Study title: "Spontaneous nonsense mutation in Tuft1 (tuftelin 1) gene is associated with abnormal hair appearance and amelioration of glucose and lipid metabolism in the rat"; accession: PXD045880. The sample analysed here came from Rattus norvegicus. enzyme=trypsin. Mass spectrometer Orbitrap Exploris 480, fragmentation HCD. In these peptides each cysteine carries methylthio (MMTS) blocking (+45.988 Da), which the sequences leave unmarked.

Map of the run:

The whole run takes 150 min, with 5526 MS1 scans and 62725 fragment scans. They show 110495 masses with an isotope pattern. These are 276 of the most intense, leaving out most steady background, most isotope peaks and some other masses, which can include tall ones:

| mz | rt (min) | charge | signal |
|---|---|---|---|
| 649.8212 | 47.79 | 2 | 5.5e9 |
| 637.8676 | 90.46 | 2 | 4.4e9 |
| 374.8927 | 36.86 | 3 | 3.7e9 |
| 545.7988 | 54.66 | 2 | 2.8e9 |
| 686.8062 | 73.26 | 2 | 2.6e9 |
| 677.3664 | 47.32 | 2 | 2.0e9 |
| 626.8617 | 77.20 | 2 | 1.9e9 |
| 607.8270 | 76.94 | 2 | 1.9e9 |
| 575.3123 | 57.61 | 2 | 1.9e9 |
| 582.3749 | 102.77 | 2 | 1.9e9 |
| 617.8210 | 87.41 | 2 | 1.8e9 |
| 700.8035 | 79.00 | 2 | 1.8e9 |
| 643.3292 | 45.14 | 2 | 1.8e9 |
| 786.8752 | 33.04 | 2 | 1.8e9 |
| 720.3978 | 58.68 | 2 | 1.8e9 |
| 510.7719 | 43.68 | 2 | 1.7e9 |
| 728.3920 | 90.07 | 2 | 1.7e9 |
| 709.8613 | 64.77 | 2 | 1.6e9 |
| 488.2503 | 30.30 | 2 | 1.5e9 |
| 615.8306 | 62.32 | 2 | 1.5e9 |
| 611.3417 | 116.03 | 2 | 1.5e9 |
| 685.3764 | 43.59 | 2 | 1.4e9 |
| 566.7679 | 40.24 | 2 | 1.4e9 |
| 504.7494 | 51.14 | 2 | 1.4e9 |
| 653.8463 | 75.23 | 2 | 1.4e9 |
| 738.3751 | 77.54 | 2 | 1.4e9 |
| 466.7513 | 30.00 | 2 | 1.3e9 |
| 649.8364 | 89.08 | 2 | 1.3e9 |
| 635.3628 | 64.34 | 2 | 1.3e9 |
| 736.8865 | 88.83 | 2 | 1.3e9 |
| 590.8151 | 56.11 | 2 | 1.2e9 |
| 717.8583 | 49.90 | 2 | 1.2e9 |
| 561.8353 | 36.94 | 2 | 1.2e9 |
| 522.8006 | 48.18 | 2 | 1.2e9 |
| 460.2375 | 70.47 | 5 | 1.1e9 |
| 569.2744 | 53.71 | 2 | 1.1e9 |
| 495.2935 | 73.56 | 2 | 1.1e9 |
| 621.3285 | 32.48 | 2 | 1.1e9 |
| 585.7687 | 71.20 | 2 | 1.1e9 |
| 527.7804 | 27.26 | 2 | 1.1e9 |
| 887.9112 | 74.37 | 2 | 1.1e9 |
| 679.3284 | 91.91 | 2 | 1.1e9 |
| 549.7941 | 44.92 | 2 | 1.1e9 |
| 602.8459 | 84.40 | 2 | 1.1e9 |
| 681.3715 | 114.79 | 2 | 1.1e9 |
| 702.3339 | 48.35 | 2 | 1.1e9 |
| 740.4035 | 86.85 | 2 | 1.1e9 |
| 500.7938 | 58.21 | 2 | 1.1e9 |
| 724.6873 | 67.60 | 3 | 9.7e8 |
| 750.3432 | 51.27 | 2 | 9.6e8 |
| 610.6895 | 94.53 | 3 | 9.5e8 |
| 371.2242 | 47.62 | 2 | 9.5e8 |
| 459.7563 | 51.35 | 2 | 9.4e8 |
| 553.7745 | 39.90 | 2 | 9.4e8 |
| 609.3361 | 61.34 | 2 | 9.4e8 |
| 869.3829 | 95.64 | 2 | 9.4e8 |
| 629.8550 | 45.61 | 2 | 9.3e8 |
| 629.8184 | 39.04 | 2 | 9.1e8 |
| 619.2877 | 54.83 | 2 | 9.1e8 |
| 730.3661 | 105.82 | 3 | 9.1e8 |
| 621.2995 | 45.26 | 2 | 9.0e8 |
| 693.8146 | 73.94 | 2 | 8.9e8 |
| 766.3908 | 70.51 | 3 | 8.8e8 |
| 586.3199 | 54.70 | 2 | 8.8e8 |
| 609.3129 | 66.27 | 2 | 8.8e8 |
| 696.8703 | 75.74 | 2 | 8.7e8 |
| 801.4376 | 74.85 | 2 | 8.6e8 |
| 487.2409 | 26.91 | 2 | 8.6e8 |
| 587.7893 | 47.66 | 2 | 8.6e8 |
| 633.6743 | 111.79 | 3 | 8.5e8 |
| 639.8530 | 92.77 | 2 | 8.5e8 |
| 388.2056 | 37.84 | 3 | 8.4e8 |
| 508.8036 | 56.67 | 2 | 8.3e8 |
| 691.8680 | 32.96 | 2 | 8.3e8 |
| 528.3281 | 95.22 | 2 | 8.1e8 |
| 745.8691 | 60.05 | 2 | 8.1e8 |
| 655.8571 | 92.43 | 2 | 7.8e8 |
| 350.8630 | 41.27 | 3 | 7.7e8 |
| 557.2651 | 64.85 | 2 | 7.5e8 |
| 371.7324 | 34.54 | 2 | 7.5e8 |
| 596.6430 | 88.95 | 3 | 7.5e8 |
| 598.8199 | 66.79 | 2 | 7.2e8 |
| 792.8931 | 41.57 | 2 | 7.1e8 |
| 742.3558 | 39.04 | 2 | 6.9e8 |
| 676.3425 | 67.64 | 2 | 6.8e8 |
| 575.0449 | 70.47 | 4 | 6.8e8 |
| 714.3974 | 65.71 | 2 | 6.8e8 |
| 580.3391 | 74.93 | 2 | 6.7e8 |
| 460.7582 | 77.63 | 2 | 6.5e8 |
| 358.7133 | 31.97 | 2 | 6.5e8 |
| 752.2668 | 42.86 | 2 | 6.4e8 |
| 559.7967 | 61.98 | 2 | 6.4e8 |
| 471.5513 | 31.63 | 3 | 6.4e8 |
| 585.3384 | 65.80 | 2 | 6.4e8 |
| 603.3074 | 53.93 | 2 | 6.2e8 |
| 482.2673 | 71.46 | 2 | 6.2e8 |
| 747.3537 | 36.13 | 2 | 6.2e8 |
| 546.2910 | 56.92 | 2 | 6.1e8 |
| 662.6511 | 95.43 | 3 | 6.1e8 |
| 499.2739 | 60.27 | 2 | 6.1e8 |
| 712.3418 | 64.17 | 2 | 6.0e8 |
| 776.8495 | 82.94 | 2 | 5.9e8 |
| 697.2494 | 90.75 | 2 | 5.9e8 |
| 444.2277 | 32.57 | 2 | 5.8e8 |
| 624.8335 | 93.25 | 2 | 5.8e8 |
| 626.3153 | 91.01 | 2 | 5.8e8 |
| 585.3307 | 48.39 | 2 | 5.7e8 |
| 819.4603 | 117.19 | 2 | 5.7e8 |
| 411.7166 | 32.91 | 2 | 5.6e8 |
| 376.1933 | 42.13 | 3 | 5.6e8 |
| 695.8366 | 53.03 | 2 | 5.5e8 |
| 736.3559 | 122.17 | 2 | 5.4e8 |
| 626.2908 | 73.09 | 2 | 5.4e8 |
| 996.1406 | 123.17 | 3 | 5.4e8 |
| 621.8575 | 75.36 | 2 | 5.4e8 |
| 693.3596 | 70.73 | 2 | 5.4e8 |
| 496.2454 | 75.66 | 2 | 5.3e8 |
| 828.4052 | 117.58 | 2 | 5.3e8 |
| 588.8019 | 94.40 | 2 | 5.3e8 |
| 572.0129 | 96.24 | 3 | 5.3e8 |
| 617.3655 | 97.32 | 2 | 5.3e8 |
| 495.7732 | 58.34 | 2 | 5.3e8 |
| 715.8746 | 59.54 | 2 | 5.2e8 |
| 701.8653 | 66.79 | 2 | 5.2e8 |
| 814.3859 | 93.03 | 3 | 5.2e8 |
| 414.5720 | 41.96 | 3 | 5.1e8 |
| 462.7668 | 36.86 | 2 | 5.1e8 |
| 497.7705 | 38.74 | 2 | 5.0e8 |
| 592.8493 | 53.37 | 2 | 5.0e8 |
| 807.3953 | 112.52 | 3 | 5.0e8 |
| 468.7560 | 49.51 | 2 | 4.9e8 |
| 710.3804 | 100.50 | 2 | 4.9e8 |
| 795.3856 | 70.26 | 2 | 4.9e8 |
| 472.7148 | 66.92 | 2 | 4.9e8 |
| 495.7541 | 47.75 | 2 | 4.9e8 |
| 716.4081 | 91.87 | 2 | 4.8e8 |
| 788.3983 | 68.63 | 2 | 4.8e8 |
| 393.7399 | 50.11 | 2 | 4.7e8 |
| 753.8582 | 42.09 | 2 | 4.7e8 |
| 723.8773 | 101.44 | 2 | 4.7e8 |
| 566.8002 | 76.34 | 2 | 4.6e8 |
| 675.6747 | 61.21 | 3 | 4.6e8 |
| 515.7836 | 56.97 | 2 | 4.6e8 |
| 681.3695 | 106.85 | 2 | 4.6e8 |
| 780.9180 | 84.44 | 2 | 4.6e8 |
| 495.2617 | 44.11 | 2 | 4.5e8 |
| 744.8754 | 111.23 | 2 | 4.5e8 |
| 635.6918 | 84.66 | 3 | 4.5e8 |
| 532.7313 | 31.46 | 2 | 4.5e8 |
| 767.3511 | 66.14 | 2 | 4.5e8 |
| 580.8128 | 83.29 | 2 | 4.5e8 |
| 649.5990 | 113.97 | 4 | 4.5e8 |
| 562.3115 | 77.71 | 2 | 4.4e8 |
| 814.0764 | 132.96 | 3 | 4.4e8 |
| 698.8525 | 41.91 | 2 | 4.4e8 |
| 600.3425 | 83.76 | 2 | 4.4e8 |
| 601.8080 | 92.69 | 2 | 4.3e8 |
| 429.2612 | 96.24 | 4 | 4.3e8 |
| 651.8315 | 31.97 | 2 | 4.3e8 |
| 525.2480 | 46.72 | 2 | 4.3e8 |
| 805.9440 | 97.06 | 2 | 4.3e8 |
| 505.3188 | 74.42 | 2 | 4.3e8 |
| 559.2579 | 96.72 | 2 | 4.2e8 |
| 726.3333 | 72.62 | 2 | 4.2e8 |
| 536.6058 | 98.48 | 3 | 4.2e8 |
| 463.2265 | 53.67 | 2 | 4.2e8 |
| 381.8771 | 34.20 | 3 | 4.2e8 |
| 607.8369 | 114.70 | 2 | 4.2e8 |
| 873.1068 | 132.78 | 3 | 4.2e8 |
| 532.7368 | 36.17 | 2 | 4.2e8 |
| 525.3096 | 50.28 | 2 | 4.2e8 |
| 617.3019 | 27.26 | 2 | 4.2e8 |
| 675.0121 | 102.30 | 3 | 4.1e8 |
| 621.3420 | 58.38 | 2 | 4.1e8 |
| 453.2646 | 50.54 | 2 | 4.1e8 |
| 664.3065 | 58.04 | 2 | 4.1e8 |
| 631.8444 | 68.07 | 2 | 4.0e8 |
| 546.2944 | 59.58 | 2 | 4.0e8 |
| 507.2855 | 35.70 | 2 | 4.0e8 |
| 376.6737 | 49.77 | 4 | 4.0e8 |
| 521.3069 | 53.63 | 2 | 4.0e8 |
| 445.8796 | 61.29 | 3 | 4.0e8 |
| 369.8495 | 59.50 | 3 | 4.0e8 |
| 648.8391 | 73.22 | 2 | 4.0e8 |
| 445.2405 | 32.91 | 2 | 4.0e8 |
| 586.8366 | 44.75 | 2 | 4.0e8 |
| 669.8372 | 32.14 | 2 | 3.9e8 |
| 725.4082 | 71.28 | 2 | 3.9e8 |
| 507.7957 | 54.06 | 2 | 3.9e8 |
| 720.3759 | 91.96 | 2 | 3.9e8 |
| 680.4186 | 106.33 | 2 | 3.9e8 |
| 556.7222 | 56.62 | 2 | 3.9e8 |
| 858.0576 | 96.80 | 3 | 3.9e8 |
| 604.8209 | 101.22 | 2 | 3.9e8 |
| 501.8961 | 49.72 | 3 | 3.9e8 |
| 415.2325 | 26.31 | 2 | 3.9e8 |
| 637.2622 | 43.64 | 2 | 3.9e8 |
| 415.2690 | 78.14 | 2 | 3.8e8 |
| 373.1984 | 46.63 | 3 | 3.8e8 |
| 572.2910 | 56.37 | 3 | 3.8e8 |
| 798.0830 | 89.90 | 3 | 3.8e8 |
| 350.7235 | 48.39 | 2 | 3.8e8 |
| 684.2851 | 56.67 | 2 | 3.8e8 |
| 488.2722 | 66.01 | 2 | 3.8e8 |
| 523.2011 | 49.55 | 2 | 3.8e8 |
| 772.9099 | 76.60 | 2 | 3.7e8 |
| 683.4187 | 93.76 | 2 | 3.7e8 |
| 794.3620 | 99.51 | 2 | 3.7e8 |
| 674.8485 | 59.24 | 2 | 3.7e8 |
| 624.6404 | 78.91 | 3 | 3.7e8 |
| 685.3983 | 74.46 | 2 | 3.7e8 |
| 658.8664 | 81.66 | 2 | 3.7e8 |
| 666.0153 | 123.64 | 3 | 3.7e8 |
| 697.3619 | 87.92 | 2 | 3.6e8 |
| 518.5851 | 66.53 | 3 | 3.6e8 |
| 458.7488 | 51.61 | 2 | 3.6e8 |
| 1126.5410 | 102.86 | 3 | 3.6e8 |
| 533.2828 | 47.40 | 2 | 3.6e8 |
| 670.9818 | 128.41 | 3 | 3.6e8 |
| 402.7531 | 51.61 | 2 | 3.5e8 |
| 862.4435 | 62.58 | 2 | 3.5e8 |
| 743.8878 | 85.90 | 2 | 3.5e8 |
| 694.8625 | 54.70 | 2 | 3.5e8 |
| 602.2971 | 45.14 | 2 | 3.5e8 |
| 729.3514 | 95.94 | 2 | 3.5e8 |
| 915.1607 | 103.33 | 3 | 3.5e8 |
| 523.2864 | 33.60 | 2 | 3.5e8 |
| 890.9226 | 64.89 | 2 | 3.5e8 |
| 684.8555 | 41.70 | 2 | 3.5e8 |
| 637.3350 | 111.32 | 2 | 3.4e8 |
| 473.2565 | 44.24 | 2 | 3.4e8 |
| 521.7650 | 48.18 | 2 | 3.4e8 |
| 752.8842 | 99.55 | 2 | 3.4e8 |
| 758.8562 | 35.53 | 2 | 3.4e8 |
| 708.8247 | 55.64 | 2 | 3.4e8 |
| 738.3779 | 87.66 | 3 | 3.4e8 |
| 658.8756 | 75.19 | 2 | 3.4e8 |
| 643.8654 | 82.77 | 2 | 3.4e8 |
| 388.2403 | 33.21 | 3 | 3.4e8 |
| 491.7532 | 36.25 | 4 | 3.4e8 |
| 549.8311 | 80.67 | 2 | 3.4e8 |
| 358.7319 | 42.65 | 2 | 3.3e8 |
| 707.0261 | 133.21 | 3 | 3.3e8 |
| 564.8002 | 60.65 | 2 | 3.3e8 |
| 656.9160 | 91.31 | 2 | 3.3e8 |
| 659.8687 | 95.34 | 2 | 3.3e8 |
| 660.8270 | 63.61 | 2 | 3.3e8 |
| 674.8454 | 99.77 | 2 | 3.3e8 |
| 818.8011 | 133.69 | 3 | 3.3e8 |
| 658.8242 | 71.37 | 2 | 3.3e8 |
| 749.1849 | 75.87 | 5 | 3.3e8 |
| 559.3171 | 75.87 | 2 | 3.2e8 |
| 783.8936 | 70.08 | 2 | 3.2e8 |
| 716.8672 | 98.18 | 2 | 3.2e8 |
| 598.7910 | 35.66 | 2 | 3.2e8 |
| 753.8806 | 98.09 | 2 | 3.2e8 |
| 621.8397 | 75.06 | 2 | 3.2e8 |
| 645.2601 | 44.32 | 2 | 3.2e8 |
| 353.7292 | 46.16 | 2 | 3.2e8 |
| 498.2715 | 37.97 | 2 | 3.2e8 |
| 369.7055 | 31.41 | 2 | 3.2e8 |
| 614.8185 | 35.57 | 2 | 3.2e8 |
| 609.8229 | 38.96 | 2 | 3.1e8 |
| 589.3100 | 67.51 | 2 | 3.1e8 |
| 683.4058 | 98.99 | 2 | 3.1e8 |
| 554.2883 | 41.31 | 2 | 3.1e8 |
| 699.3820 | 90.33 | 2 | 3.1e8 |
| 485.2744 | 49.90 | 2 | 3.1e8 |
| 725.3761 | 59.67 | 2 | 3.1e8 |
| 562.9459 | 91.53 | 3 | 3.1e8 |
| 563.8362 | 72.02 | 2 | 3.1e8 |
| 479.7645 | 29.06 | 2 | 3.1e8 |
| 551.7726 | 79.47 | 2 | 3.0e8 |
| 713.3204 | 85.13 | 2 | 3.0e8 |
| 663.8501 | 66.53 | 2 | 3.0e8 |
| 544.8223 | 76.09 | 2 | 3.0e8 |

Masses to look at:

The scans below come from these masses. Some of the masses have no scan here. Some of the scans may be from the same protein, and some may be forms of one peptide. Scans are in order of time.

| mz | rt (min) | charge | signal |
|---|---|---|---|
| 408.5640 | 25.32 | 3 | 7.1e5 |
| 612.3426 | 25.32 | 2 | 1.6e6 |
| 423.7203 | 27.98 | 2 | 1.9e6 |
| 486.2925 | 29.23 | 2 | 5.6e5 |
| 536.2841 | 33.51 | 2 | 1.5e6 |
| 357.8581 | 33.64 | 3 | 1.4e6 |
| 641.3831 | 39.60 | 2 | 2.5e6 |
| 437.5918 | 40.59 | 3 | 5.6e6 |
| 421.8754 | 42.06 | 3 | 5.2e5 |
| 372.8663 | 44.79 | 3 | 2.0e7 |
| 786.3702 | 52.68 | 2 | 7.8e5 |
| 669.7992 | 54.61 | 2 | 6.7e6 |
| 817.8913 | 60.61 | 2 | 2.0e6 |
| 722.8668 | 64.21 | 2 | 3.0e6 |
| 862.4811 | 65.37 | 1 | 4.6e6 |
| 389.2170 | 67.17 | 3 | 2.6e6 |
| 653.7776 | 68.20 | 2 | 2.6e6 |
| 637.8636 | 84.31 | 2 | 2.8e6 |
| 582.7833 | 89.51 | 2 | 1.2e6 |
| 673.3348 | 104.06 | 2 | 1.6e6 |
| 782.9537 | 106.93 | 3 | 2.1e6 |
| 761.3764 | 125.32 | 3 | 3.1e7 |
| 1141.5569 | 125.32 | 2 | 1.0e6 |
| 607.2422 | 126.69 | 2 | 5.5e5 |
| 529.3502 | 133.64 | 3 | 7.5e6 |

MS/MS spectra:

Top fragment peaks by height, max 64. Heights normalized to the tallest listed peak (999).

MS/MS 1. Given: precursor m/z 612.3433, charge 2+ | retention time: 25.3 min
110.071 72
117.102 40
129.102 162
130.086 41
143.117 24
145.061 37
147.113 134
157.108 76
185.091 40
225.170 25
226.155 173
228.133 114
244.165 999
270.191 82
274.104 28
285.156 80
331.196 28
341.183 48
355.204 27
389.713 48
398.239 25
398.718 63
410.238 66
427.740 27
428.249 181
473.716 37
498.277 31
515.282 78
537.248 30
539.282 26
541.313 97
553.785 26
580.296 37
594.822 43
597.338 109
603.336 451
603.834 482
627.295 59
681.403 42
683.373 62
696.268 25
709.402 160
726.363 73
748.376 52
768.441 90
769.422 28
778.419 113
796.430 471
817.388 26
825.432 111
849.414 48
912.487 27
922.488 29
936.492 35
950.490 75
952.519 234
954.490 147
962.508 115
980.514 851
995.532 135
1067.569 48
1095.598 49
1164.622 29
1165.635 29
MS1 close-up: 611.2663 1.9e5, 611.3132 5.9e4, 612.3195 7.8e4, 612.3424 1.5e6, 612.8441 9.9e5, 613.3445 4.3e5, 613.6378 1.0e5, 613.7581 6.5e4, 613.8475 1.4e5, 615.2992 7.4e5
Leading candidate: RLPSSPASPSPK
Estimated probability: 0.99
Protein: Band 4.1-like protein 1 (Epb41l1, Q9WTP0)
Assigned peaks: y(1)-18 129.10; y(1)-17 130.09; y(1) 147.11; int PS 185.09; y(2)-18 226.16; y(2) 244.17; b(2) 270.19; y(3) 331.20; b(7)^2+ 355.20; b(8)-18^2+ 389.71; b(8)^2+ 398.72; y(4)-18 410.24; y(4) 428.25; y(5) 515.28; b(11)^2+ 539.28; b(5) 541.31; parent-18^2+ 603.34; parent-17^2+ 603.83; a(7) 681.40; y(7) 683.37; b(7) 709.40; b(8)-18 778.42; b(8) 796.43; a(10) 952.52; y(10) 954.49; b(10)-18 962.51; b(10) 980.51; y(11) 1067.57

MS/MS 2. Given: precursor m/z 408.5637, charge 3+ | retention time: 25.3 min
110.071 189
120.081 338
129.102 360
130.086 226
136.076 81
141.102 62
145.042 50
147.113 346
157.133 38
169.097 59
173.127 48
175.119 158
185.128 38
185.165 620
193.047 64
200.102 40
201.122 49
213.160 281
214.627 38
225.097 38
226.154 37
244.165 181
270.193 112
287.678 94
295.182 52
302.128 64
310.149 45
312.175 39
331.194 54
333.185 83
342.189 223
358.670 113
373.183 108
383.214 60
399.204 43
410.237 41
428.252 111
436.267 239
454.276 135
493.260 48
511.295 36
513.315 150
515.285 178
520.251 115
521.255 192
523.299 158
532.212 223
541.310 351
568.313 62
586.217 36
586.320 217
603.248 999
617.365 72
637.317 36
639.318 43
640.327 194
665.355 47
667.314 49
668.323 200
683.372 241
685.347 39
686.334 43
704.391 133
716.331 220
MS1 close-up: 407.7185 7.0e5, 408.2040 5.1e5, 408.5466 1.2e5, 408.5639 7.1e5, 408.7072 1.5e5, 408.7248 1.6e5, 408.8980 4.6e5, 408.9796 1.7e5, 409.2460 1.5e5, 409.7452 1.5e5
The same neutral mass as scan 1, in a different charge state and at about the same time. Shared peaks include that scan's b(2), b(5), y(1), y(2), y(3), y(4), y(5) and y(7).
Leading candidate: RLPSSPASPSPK
Estimated probability: 0.99
Protein: Band 4.1-like protein 1 (Epb41l1, Q9WTP0)
Assigned peaks: y(1)-18 129.10; y(1)-17 130.09; y(1) 147.11; b(3)-18^2+ 175.12; y(4)^2+ 214.63; y(2)-18 226.15; y(2) 244.17; b(2) 270.19; y(3) 331.19; y(7)-18^2+ 333.19; y(7)^2+ 342.19; y(4)-18 410.24; y(4) 428.25; b(4)-18 436.27; b(4) 454.28; a(5) 513.32; y(5) 515.29; b(5)-18 523.30; b(5) 541.31; y(6)-18 568.31; y(6) 586.32; y(7)-18 665.36; y(7) 683.37

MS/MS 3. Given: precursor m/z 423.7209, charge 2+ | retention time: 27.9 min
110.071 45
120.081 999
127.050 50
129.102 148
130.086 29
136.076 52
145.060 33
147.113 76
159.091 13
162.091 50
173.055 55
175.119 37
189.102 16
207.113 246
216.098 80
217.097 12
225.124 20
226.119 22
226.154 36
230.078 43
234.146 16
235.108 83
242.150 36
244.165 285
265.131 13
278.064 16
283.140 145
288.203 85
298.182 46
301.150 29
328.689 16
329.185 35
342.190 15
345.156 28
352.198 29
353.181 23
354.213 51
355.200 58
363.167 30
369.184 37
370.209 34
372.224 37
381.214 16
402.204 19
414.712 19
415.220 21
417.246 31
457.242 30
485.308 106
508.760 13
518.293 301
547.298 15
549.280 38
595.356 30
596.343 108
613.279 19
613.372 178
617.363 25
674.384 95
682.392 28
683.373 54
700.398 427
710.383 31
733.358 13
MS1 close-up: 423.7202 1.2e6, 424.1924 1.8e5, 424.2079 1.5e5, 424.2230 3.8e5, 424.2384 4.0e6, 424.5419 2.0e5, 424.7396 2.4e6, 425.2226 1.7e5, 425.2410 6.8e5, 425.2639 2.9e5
Leading candidate: GDGVTEIR
Estimated probability: 0.99
Protein: Trafficking protein particle complex subunit 3 (Trappc3, Q5U1Z2)
Assigned peaks: a(2) 145.06; b(2) 173.06; y(1) 175.12; b(3) 230.08; y(2) 288.20; y(6)-18^2+ 328.69; y(6)-17^2+ 329.19; parent-18^2+ 414.71; y(3) 417.25; y(4) 518.29; y(5) 617.36; y(6) 674.38

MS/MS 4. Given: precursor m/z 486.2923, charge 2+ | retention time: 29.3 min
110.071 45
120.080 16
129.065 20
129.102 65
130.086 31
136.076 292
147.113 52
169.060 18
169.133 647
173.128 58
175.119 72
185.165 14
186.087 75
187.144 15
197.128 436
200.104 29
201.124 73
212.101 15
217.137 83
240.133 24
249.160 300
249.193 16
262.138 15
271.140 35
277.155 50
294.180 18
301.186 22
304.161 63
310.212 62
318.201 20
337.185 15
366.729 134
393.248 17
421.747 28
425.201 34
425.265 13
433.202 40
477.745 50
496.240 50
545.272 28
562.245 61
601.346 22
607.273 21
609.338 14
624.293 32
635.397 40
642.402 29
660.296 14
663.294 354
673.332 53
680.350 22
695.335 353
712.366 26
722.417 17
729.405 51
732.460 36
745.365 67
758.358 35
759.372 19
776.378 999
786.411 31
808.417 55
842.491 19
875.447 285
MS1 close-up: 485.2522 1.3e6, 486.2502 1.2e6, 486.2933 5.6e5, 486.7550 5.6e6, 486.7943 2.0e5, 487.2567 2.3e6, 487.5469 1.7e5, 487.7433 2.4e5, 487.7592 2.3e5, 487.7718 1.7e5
Leading candidate: [-17.0265]-QKPPIIHR
Estimated probability: 0.85
Not ruled out: something unlisted, probability 0.15
Protein: Cyclin-G-associated kinase (Gak, P97874)
Assigned peaks: imm(H) 110.07; y(1) 175.12; b(2) 240.13; y(5)^2+ 318.20; b(3) 337.19; y(6)^2+ 366.73; y(3) 425.27; y(5) 635.40; b(6)-18 642.40; y(6) 732.46
Further peaks fit a co-eluting peptide: MIQHAVFK [z=2] - y(1) 147.11; y(2) 294.18; y(3) 393.25; y(5) 601.35; b(6) 680.35; y(6) 729.41; y(7) 842.49

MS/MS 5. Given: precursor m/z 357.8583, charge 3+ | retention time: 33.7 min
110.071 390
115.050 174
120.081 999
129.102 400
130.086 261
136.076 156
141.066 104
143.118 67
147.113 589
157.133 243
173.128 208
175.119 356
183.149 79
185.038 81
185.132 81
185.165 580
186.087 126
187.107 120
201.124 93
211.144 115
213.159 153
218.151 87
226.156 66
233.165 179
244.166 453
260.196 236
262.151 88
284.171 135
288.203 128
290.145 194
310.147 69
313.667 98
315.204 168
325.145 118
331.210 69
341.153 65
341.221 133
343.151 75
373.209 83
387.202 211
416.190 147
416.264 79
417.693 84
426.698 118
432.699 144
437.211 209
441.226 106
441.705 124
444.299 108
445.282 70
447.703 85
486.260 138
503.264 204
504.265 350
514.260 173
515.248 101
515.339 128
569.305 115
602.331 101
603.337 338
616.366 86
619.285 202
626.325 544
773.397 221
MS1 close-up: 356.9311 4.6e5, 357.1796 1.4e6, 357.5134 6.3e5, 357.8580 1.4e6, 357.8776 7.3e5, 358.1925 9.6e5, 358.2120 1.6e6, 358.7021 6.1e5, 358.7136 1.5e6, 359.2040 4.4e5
Leading candidate: GGALFGGEVHK
Estimated probability: 0.99
Protein: Solute carrier family 25 member 3 (Tmpo, A0A8I6AFR4)
Assigned peaks: imm(H) 110.07; b(2) 115.05; imm(F) 120.08; y(1)-18 129.10; y(1)-17 130.09; y(1) 147.11; b(3) 186.09; y(2) 284.17; y(6)^2+ 313.67; y(7)^2+ 387.20; b(6) 503.26; y(5) 569.31; y(6) 626.33; y(7) 773.40

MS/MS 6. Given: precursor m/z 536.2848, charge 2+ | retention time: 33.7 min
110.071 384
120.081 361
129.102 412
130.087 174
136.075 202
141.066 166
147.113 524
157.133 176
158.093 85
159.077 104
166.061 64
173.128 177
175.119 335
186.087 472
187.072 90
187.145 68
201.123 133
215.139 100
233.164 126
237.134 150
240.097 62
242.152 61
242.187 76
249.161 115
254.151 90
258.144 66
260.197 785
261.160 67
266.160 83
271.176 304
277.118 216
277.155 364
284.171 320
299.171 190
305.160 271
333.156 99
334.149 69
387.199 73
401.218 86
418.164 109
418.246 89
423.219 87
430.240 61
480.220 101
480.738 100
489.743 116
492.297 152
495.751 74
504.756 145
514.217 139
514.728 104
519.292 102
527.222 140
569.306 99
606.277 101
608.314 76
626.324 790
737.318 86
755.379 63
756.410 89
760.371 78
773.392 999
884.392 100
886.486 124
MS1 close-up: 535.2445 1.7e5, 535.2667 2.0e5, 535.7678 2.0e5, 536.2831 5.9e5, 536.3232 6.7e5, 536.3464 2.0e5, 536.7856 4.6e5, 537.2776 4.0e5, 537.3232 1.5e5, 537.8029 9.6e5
The same neutral mass as scan 5, in a different charge state and at about the same time. Shared peaks include that scan's b(3), y(1), y(2), y(5), y(6), y(7) and y(7)^2+.
Leading candidate: GGALFGGEVHK
Estimated probability: 0.99
Protein: Solute carrier family 25 member 3 (Tmpo, A0A8I6AFR4)
Assigned peaks: imm(H) 110.07; imm(F) 120.08; y(1)-18 129.10; y(1)-17 130.09; y(1) 147.11; a(3) 158.09; int GE-28 159.08; b(3) 186.09; int GE 187.07; int LF-28 233.16; int VH 237.13; int GAL 242.15; int LF 261.16; y(2)-18 266.16; a(4) 271.18; y(2) 284.17; b(4) 299.17; y(7)^2+ 387.20; y(5) 569.31; y(6)-18 608.31; y(6) 626.32; y(7)-18 755.38; y(7) 773.39; y(8) 886.49

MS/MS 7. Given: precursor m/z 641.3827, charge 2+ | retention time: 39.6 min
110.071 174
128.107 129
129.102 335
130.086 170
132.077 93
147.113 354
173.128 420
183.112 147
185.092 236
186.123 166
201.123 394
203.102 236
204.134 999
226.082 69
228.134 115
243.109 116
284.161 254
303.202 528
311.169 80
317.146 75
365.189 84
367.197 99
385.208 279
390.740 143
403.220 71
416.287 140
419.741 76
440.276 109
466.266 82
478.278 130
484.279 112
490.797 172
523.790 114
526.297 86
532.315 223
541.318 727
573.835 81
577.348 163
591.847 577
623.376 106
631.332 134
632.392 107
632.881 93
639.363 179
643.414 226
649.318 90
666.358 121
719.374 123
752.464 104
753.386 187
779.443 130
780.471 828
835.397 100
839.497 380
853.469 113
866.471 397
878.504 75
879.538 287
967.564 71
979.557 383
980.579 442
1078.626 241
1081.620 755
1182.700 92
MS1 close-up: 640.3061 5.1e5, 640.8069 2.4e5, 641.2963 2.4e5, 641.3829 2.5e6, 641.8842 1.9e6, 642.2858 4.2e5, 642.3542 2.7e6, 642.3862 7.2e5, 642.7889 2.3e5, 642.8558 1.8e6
Leading candidate: VTTTVHNIIVGK
Estimated probability: 0.99
Protein: Oxysterol-binding protein (Osbp, D4A9D8)
Assigned peaks: imm(H) 110.07; y(1)-18 129.10; y(1)-17 130.09; y(1) 147.11; a(2) 173.13; b(2)-18 183.11; int TT-18 185.09; y(2)-18 186.12; b(2) 201.12; int TT 203.10; y(2) 204.13; int NI 228.13; b(3)-18 284.16; y(3) 303.20; b(6)-18^2+ 311.17; b(4)-18 385.21; y(7)^2+ 390.74; b(4) 403.22; y(4) 416.29; y(8)^2+ 440.28; int HNII 478.28; b(5)-18 484.28; y(9)^2+ 490.80; y(10)-18^2+ 532.32; y(10)^2+ 541.32; y(11)^2+ 591.85; y(6) 643.41; b(7) 753.39; y(7) 780.47; b(8) 866.47; y(8) 879.54; b(9) 979.56; y(9) 980.58; b(10) 1078.63

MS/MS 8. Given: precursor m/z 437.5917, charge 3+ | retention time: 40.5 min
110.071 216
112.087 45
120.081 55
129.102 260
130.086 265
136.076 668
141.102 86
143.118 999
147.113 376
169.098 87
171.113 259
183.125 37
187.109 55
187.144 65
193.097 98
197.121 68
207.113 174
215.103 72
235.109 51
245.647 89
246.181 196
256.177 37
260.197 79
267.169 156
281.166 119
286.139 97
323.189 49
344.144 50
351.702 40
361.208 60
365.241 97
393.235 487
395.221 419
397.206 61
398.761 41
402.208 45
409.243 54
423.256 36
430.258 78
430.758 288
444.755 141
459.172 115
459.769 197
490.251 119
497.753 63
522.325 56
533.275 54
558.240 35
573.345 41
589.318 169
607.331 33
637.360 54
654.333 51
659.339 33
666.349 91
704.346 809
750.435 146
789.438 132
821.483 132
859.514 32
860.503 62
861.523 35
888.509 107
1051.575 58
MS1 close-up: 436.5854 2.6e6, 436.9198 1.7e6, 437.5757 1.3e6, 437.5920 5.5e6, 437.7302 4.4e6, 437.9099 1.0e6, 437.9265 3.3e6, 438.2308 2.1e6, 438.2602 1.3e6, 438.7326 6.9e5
Leading candidate: RVHPALDVYIK
Estimated probability: 0.99
Protein: Testis expressed 264 (Tex264, A6I2V0)
Assigned peaks: imm(H) 110.07; imm(R-17) 112.09; b(2)-17^2+ 120.08; y(1)-18 129.10; y(1)-17 130.09; imm(Y) 136.08; int PA-28 141.10; y(1) 147.11; int PA 169.10; int DV-28 187.11; b(3)^2+ 197.12; int DV 215.10; b(4)^2+ 245.65; b(2) 256.18; y(2) 260.20; b(5)^2+ 281.17; a(3) 365.24; b(3) 393.24; b(7)^2+ 395.22; int PALD 397.21; y(3) 423.26; b(8)^2+ 444.76; y(8)^2+ 459.77; y(4) 522.33; y(5) 637.36; int PALDVY 659.34; y(6) 750.44; b(7) 789.44; y(7) 821.48; b(8) 888.51; b(9) 1051.58

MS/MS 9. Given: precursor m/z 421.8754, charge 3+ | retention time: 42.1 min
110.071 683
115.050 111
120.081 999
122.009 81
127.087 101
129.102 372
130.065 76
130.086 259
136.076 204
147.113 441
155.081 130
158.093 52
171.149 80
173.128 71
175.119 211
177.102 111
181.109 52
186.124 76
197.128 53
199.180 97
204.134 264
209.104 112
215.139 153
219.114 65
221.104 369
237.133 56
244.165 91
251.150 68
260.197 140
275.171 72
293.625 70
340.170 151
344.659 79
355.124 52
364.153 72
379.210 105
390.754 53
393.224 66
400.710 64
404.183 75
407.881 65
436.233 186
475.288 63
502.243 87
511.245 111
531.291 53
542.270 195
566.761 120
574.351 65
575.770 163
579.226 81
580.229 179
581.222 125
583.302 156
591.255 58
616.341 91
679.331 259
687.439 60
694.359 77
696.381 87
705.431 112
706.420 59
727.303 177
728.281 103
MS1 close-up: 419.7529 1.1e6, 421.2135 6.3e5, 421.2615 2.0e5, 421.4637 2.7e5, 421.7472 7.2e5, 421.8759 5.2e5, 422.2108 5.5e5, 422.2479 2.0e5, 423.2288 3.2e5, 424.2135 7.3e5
Leading candidate: LEENVHYFGR
Estimated probability: 0.99
Protein: Complex I assembly factor ACAD9, mitochondrial (Acad9, B1WC61)
Assigned peaks: imm(H) 110.07; imm(F) 120.08; imm(Y) 136.08; y(1)-17 158.09; y(1) 175.12; a(2) 215.14; y(5)^2+ 340.17; y(3) 379.21; y(8)-18^2+ 502.24; y(8)^2+ 511.25; y(4) 542.27; y(9)-18^2+ 566.76; y(9)^2+ 575.77; y(5) 679.33

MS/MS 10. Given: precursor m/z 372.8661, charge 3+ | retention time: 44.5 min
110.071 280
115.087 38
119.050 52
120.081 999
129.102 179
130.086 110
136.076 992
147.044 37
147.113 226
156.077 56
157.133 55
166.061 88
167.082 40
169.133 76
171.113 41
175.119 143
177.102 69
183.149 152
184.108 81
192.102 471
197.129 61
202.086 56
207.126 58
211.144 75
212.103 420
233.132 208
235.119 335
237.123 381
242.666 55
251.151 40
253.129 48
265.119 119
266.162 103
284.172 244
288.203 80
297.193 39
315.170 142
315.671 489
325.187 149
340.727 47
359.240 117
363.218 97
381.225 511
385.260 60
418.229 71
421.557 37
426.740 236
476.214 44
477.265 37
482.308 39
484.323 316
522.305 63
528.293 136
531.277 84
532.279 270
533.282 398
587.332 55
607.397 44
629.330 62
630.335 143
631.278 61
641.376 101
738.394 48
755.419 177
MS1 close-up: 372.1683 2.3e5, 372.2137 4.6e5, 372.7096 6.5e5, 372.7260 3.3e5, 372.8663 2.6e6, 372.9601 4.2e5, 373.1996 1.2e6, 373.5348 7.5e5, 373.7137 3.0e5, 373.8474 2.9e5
Leading candidate: YTPNIFPHK
Estimated probability: 0.99
Protein: inorganic diphosphatase (Ppa2, D4A830)
Assigned peaks: imm(H) 110.07; imm(F) 120.08; y(1)-18 129.10; y(1)-17 130.09; imm(Y) 136.08; y(1) 147.11; int PN-28 184.11; int PH-28 207.13; int PN 212.10; int PH 235.12; a(2) 237.12; b(2) 265.12; y(2)-18 266.16; y(2) 284.17; int PNI 325.19; y(3) 381.23; y(7)-17^2+ 418.23; y(7)^2+ 426.74; b(4) 476.21; y(8)^2+ 477.27; y(4) 528.29; y(5) 641.38; y(6)-17 738.39; y(6) 755.42

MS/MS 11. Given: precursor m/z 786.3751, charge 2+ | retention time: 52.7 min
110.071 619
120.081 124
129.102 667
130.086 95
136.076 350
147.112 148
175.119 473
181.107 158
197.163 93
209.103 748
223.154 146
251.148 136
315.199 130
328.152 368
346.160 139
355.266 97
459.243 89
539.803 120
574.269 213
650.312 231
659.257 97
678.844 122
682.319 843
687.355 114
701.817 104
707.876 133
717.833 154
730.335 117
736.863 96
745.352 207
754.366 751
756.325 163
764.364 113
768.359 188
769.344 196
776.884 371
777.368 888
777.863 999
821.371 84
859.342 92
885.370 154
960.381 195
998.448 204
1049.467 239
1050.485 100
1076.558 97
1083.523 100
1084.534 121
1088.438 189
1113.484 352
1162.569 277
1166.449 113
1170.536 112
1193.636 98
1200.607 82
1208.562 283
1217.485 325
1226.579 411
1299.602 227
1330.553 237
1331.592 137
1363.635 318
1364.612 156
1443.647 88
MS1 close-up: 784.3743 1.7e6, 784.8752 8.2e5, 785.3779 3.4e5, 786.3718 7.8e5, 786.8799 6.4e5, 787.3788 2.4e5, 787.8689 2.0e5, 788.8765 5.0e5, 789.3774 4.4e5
Leading candidate: KLIEQTAEYACTR
Estimated probability: 0.90
Protein: Complex I assembly factor ACAD9, mitochondrial (Acad9, B1WC61)
Assigned peaks: imm(Y) 136.08; y(1) 175.12; b(3) 355.27; y(5) 659.26; parent-18^2+ 777.37; parent-17^2+ 777.86; y(7) 859.34; y(8) 960.38; b(9) 1076.56; y(9) 1088.44; y(10) 1217.49; y(11) 1330.55; y(12) 1443.65

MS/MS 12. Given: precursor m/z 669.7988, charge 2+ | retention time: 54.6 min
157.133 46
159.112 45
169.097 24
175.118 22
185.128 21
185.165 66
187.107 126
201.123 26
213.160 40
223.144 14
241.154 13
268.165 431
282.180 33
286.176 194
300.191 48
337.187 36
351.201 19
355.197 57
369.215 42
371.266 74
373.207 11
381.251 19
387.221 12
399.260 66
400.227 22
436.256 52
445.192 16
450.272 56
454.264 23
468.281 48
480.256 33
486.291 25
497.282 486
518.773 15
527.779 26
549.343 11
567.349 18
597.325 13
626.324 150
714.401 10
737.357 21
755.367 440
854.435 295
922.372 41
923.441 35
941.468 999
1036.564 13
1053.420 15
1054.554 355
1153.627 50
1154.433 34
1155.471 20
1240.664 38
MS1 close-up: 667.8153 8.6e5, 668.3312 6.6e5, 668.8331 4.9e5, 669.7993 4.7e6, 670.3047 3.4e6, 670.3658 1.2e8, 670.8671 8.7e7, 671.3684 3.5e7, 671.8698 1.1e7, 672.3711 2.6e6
Leading candidate: AITMSEDEEWK
Estimated probability: 0.90
Protein: Cytochrome P450 3A18 (Cyp3a18, Q64581)
Assigned peaks: a(2) 157.13; b(2) 185.13; b(3)-18 268.17; b(3) 286.18; y(7) 922.37; y(8) 1053.42
Further peaks fit a co-eluting peptide: VSVISVEEPPQR [z=2] - y(1) 175.12; b(2) 187.11; b(4) 399.26; y(3) 400.23; b(5) 486.29; y(4) 497.28; y(5) 626.32; b(7) 714.40; y(6) 755.37; y(7) 854.44; y(8) 941.47; y(9) 1054.55; y(10) 1153.63

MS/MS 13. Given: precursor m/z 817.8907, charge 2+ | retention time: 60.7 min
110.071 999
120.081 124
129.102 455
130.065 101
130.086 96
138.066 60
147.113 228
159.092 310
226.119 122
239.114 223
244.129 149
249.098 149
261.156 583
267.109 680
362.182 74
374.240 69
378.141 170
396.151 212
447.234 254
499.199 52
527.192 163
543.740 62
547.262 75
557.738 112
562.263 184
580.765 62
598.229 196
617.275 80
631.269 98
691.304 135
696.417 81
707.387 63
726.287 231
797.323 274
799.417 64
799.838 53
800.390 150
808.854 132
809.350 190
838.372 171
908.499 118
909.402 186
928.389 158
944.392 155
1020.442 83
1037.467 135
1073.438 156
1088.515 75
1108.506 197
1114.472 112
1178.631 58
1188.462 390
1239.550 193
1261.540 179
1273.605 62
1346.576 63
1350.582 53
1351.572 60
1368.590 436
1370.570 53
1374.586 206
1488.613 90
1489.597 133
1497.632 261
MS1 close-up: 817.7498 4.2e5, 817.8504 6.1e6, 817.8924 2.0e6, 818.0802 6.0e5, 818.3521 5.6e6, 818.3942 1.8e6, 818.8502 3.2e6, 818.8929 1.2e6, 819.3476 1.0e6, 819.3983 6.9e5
Leading candidate: [-17.0265]-QLHGQHEDWFINK
Estimated probability: 0.99
Protein: Deoxyguanosine kinase (Dguok, A0A0G2K478)
Assigned peaks: imm(H) 110.07; imm(F) 120.08; y(1)-18 129.10; y(1)-17 130.09; y(1) 147.11; imm(W) 159.09; y(2)-17 244.13; y(2) 261.16; b(3) 362.18; y(3) 374.24; b(5) 547.26; b(9)^2+ 557.74; b(10)^2+ 631.27; y(5) 707.39; b(8) 928.39; y(8) 1088.52; b(9) 1114.47; b(10) 1261.54; y(10) 1273.61
Further peaks fit a co-eluting peptide: HEEMAQAFEDWNK [z=2] - b(2) 267.11; b(3) 396.15; y(3) 447.23; b(4) 527.19; y(4) 562.26; b(5) 598.23; y(5) 691.30; b(6) 726.29; b(7) 797.32; y(6) 838.37; b(8) 944.39; y(8) 1037.47; b(9) 1073.44; y(9) 1108.51; b(10) 1188.46; y(10) 1239.55; y(11) 1368.59; y(12) 1497.63

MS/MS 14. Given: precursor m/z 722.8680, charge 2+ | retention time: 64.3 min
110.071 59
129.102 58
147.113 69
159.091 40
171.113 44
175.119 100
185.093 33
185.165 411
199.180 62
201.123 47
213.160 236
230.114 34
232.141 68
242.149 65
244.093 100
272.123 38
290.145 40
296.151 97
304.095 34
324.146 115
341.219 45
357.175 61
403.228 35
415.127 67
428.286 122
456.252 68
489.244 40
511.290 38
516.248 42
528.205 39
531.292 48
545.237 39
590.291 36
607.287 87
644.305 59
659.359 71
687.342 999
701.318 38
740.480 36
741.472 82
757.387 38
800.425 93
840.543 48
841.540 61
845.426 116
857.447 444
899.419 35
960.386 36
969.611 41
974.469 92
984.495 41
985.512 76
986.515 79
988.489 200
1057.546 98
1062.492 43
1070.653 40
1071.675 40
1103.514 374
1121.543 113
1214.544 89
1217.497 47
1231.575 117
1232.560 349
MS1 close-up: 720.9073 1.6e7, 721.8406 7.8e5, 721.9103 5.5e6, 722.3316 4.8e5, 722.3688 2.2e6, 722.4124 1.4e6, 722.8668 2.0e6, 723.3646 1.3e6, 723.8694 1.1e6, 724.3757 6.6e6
Leading candidate: VIEEEWQQIDR
Estimated probability: 0.90
Protein: Solute carrier family 25 member 3 (Tmpo, A0A8I6AFR4)
Assigned peaks: imm(W) 159.09; y(1) 175.12; a(2) 185.17; b(2) 213.16; y(2) 290.15; int QID 357.18; y(3) 403.23; y(4) 531.29; y(5) 659.36; y(6) 845.43; y(7) 974.47; y(8) 1103.51; y(9)-18 1214.54; y(9) 1232.56
Further peaks fit a co-eluting peptide: VLQDMGLPTGAEGR [z=2] - y(2) 232.14; b(3) 341.22; y(5) 489.24; y(6) 590.29; b(6) 644.31; y(7) 687.34; b(7) 757.39; y(8) 800.43; y(9) 857.45; y(10) 988.49; y(12) 1231.58

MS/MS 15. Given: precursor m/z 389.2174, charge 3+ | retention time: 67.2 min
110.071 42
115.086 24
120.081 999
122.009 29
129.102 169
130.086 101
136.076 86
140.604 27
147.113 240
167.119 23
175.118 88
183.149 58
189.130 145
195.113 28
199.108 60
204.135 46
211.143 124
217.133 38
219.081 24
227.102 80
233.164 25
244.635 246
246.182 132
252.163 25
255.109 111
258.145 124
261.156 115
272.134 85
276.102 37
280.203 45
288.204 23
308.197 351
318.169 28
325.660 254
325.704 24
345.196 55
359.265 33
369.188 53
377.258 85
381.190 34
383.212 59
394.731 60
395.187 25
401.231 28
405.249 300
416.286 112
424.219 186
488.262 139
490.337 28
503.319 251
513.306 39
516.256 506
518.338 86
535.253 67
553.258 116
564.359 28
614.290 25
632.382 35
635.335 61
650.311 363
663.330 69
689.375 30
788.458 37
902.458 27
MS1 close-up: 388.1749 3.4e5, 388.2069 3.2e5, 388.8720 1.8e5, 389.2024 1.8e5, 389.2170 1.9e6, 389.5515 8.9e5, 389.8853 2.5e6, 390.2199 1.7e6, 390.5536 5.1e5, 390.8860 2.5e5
Leading candidate: DRPFFSGLVK
Estimated probability: 0.99
Protein: Nucleoside diphosphate kinase A (Nme1, Q05982)
Assigned peaks: imm(F) 120.08; y(1)-18 129.10; y(1)-17 130.09; y(1) 147.11; y(2) 246.18; y(5)^2+ 252.16; b(2)-17 255.11; int SGL 258.15; b(2) 272.13; y(3) 359.27; b(3) 369.19; parent-18^3+ 383.21; b(7)-18^2+ 395.19; int RPF 401.23; y(4) 416.29; a(4) 488.26; y(5) 503.32; b(4) 516.26; y(6)-18 632.38; a(5) 635.34; b(5) 663.33; b(8)-18 902.46

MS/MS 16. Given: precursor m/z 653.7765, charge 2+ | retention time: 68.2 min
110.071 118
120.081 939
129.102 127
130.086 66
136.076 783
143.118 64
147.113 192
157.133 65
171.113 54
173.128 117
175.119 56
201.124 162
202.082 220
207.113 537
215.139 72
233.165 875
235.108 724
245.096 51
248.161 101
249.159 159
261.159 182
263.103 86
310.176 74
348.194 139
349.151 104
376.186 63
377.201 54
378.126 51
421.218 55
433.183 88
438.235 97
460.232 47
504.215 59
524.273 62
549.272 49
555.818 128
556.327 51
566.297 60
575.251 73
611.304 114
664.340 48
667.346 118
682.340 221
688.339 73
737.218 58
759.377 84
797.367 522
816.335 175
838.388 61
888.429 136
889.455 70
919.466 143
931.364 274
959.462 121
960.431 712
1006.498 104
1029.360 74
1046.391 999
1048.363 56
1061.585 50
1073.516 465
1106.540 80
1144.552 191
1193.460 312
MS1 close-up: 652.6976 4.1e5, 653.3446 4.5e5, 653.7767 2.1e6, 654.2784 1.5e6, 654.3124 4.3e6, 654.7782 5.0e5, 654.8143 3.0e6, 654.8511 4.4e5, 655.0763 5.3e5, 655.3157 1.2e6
Leading candidate: LFDDCTQQYK
Estimated probability: 0.99
Protein: Serine/threonine-protein phosphatase 2A 56 kDa regulatory subunit (Ppp2r5d, A0A8I6A6K6)
Assigned peaks: imm(F) 120.08; y(1)-18 129.10; y(1)-17 130.09; imm(Y) 136.08; y(1) 147.11; a(2) 233.17; b(2) 261.16; int FD 263.10; y(2) 310.18; a(3) 348.19; b(3) 376.19; int FDD 378.13; y(3) 438.24; y(4)-17 549.27; y(4) 566.30; y(5) 667.35; y(6) 816.34; y(7) 931.36; y(8)-17 1029.36; y(8) 1046.39; y(9) 1193.46
Further peaks fit a co-eluting peptide: YALYDASFETK [z=2] - b(2) 235.11; y(2) 248.16; y(3) 377.20; y(4) 524.27; y(5) 611.30; y(6) 682.34; y(7) 797.37; y(8) 960.43; y(9) 1073.52; y(10) 1144.55

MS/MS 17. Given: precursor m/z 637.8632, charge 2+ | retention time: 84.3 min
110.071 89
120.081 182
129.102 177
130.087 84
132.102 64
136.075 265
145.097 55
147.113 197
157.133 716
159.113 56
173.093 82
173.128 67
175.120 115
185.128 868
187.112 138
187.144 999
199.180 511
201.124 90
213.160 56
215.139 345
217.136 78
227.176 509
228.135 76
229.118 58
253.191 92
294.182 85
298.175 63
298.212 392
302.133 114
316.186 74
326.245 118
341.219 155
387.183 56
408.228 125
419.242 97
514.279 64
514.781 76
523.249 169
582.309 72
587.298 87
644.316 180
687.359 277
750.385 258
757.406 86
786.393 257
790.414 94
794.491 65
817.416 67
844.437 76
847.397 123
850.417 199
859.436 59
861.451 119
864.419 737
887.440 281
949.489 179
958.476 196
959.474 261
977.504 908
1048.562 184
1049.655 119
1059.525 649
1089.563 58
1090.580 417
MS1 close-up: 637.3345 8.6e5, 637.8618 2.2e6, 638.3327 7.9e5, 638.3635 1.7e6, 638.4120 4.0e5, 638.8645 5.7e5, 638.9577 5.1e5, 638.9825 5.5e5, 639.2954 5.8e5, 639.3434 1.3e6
Leading candidate: ALILNNLDNFK
Estimated probability: 0.99
Protein: Cytochrome P450 7A1 (Cyp7a1, P18125)
Assigned peaks: imm(F) 120.08; y(1)-18 129.10; y(1)-17 130.09; y(1) 147.11; a(2) 157.13; b(2) 185.13; y(2) 294.18; b(3) 298.21; int ILN 341.22; y(3) 408.23; y(4) 523.25; y(6) 750.39; y(7)-17 847.40; y(7) 864.42; y(8) 977.50; y(9) 1090.58
Further peaks fit a co-eluting peptide: TITATFGYPFR [z=2] - y(1) 175.12; b(2) 215.14; b(3) 316.19; y(3) 419.24; y(6) 786.39; y(7) 887.44; y(8) 958.48; y(9) 1059.53

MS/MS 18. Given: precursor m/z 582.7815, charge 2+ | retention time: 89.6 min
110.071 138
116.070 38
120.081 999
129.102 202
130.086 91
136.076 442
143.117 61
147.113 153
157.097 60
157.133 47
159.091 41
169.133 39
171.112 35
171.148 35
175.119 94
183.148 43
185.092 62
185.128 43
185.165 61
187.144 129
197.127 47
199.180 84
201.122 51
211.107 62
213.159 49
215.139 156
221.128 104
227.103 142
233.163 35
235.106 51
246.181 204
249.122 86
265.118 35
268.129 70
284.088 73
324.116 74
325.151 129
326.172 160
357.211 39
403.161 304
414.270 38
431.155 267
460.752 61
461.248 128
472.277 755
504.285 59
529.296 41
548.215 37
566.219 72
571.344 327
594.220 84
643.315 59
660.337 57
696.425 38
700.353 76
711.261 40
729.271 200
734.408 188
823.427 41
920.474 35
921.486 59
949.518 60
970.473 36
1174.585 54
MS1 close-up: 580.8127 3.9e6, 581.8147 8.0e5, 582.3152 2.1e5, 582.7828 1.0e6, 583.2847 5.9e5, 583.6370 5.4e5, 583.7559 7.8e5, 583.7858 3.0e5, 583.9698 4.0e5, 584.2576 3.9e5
Leading candidate: [-17.0265]-QGDFYVPEVK
Estimated probability: 0.99
Protein: Testis expressed 264 (Tex264, A6I2V0)
Assigned peaks: imm(F) 120.08; y(1)-18 129.10; y(1)-17 130.09; imm(Y) 136.08; y(1) 147.11; int VP-28 169.13; int VP 197.13; int PE 227.10; y(2) 246.18; b(3) 284.09; int VPE 326.17; y(3)-18 357.21; a(4) 403.16; b(4) 431.16; y(4) 472.28; y(5) 571.34; b(5) 594.22; y(6) 734.41

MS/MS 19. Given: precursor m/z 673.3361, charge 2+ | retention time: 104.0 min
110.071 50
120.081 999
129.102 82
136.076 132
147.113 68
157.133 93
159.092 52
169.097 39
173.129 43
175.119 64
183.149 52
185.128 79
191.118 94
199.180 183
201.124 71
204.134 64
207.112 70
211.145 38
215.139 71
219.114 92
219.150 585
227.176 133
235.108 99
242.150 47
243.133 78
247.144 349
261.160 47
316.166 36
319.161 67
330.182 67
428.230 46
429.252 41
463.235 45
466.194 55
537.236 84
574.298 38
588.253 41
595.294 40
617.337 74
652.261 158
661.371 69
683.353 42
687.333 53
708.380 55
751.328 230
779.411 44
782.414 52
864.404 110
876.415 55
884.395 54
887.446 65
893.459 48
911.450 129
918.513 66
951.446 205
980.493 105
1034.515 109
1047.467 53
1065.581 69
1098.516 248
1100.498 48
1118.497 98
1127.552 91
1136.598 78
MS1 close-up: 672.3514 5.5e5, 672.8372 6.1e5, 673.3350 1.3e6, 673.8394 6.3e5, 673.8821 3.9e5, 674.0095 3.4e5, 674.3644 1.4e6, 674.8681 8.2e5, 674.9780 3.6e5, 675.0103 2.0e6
Leading candidate: FAFSNALCLSVK
Estimated probability: 0.99
Protein: Required for meiotic nuclear division 1 homolog (Rmnd1, E9PU34)
Assigned peaks: imm(F) 120.08; y(1)-18 129.10; y(1) 147.11; a(2) 191.12; b(2) 219.11; y(5) 595.29; y(6) 708.38; y(7) 779.41; y(8) 893.46; y(9) 980.49; b(10) 1100.50; y(10) 1127.55

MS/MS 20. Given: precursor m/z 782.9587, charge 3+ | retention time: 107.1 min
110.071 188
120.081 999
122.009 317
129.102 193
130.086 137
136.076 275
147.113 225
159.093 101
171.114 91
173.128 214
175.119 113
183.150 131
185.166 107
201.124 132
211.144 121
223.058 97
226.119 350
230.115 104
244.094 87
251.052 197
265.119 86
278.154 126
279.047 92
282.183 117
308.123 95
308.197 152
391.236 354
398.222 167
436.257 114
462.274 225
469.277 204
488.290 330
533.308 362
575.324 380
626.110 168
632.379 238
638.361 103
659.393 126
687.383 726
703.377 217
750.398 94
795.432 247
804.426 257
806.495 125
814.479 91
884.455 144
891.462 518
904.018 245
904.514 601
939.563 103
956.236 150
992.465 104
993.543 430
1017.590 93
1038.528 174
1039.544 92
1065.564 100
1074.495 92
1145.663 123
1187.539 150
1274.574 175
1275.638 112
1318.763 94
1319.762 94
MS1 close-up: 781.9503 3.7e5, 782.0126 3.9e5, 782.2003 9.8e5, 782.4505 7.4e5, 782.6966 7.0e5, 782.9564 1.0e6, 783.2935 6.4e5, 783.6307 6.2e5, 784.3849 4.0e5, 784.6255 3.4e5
Leading candidate: ECCDTQDSVSCFSTQSPLMK
Estimated probability: 0.99
Protein: Vitamin D-binding protein (Gc, P04276)
Assigned peaks: imm(F) 120.08; y(1)-18 129.10; y(1)-17 130.09; y(1) 147.11; a(2) 251.05; y(2) 278.15; b(2) 279.05; y(3) 391.24; y(4) 488.29; y(5) 575.32; b(5)-18 626.11; y(6) 703.38; y(7) 804.43; y(8) 891.46; b(8)-18 956.24; y(9) 1038.53; y(10) 1187.54; y(11) 1274.57

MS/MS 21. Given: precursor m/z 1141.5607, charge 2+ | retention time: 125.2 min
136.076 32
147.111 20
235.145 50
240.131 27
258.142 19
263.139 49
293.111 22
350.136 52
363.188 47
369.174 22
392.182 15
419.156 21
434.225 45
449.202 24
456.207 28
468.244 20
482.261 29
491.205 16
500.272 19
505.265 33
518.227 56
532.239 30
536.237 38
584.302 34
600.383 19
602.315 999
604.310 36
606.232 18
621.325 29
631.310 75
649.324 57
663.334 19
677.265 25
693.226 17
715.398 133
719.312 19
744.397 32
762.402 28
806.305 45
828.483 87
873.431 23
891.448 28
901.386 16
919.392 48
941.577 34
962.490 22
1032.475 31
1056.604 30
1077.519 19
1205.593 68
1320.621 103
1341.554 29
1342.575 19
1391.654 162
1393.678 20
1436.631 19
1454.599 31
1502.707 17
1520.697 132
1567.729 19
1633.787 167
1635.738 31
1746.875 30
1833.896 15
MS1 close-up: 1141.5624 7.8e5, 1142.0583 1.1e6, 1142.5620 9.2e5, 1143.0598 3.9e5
Leading candidate: VYEGSILEADCDILIPAASEK
Estimated probability: 0.90
Protein: Glutamate dehydrogenase 1, mitochondrial (Glud1, P10860)
Assigned peaks: imm(Y) 136.08; y(1) 147.11; a(2) 235.15; y(2)-18 258.14; b(2) 263.14; int YEG 350.14; y(3) 363.19; b(3) 392.18; y(4) 434.23; b(4) 449.20; int PAASE 456.21; y(5) 505.27; b(5)-18 518.23; b(5) 536.24; y(6)-18 584.30; y(6) 602.32; a(6) 621.33; b(6)-18 631.31; b(6) 649.32; y(7) 715.40; b(7)-18 744.40; b(7) 762.40; y(8) 828.48; b(8)-18 873.43; b(8) 891.45; y(9) 941.58; b(9) 962.49; y(10) 1056.60; b(10) 1077.52; y(11) 1205.59; y(12) 1320.62; b(12) 1341.55; y(13) 1391.65; b(13)-18 1436.63; b(13) 1454.60; y(14)-18 1502.71; y(14) 1520.70; b(14) 1567.73; y(15) 1633.79; y(16) 1746.88; y(17) 1833.90

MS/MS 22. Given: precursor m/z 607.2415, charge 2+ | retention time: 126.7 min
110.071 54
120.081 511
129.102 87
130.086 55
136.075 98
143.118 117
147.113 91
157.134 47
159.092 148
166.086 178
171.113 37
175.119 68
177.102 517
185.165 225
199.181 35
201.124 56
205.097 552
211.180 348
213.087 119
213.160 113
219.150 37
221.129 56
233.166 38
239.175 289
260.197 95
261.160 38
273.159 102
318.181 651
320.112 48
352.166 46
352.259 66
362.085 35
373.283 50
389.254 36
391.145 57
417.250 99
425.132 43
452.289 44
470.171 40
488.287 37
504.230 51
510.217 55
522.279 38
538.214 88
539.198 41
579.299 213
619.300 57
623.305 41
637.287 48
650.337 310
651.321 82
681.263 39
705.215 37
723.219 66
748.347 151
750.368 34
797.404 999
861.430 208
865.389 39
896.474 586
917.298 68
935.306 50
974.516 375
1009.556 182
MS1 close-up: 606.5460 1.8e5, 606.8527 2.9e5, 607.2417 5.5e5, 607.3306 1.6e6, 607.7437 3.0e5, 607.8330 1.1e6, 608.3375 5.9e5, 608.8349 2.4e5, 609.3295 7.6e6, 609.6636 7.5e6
Leading candidate: QDWGSCPDIF
Estimated probability: 0.90
Protein: Oxysterol-binding protein (Osbp, D4A9D8)
Assigned peaks: imm(F) 120.08; imm(W) 159.09; y(1) 166.09; y(2)-18 261.16; b(4)-17 470.17; b(6)-18 705.22; b(6) 723.22; b(8)-18 917.30; b(8) 935.31
Further peaks fit a co-eluting peptide: GFLVFAGCLLK [z=2] - y(1) 147.11; b(2) 205.10; y(2) 260.20; b(3) 318.18; y(3) 373.28; b(4) 417.25; y(4) 522.28; y(5) 579.30; y(6) 650.34; y(7) 797.40; y(8) 896.47; y(9) 1009.56

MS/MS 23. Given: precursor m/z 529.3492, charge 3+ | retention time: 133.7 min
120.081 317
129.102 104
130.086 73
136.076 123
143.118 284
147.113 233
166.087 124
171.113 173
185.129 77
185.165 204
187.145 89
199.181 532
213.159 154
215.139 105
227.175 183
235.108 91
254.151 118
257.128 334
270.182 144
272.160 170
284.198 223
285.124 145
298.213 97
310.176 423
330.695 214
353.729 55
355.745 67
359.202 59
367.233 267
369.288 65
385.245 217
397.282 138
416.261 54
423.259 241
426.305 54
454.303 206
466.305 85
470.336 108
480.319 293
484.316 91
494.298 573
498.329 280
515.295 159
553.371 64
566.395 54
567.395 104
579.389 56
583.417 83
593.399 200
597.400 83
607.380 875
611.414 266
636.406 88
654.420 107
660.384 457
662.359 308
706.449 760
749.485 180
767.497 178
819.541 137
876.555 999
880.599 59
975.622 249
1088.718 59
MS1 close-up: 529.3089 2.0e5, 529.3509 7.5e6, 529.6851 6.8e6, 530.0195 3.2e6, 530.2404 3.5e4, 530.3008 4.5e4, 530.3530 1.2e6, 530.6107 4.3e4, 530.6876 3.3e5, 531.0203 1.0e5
Leading candidate: LLGLTLVGLVLALYK
Estimated probability: 0.99
Protein: Serum paraoxonase/arylesterase 1 (Pon1, P55159)
Assigned peaks: y(1)-18 129.10; y(1)-17 130.09; imm(Y) 136.08; int LG-28 143.12; y(1) 147.11; int LG 171.11; int LA 185.13; int LV-28 185.17; int LT-28 187.15; a(2) 199.18; int LV 213.16; int LT 215.14; b(2) 227.18; int GLT-18 254.15; int LVG 270.18; int GLT 272.16; b(3) 284.20; int LAL 298.21; y(2) 310.18; y(6)^2+ 353.73; a(4) 369.29; int LGLT 385.25; b(4) 397.28; y(3) 423.26; a(5) 470.34; b(5)-18 480.32; y(4) 494.30; b(5) 498.33; a(6) 583.42; b(6)-18 593.40; y(5) 607.38; b(6) 611.41; y(6) 706.45; b(8)-18 749.49; b(8) 767.50; y(7) 819.54; y(8) 876.56; b(9) 880.60; y(9) 975.62; y(10) 1088.72

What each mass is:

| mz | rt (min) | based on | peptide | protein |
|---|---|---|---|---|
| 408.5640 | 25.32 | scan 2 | RLPSSPASPSPK | Epb41l1 |
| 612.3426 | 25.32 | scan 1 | RLPSSPASPSPK | Epb41l1 |
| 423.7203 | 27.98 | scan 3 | GDGVTEIR | Trappc3 |
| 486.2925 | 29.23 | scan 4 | [-17.0265]-QKPPIIHR | Gak |
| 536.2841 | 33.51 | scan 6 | GGALFGGEVHK | Tmpo |
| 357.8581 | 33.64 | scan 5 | GGALFGGEVHK | Tmpo |
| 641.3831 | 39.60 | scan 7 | VTTTVHNIIVGK | Osbp |
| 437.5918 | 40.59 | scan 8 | RVHPALDVYIK | Tex264 |
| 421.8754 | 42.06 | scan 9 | LEENVHYFGR | Acad9 |
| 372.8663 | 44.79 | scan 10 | YTPNIFPHK | Ppa2 |
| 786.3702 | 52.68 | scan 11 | KLIEQTAEYACTR | Acad9 |
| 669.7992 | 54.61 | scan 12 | AITMSEDEEWK | Cyp3a18 |
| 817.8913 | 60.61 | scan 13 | [-17.0265]-QLHGQHEDWFINK | Dguok |
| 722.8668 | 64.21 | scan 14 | VIEEEWQQIDR | Tmpo |
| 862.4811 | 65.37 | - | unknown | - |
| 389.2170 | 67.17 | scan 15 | DRPFFSGLVK | Nme1 |
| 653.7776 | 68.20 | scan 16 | LFDDCTQQYK | Ppp2r5d |
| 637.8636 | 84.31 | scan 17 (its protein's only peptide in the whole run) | ALILNNLDNFK | Cyp7a1 (rests on one peptide) |
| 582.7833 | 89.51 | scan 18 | [-17.0265]-QGDFYVPEVK | Tex264 |
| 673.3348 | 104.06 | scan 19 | FAFSNALCLSVK | Rmnd1 |
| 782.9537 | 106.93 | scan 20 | ECCDTQDSVSCFSTQSPLMK | Gc |
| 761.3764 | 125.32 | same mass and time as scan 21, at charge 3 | VYEGSILEADCDILIPAASEK | Glud1 |
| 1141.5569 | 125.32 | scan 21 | VYEGSILEADCDILIPAASEK | Glud1 |
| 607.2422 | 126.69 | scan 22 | QDWGSCPDIF | Osbp |
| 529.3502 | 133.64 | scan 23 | LLGLTLVGLVLALYK | Pon1 |

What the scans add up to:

- Scans 5, 6 and 14: 2 peptides of Solute carrier family 25 member 3 (Tmpo, A0A8I6AFR4). These scans cover residues 499-509 and 673-683 of its 692 residues.
- Scans 7 and 22: 2 peptides of Oxysterol-binding protein (Osbp, D4A9D8). These scans cover residues 576-587 and 796-805 of its 805 residues.
- Scans 8 and 18: 2 peptides of Testis expressed 264 (Tex264, A6I2V0). These scans cover residues 150-160 and 187-196 of its 309 residues.
- Scans 9 and 11: 2 peptides of Complex I assembly factor ACAD9, mitochondrial (Acad9, B1WC61). These scans cover residues 321-333 and 505-514 of its 625 residues.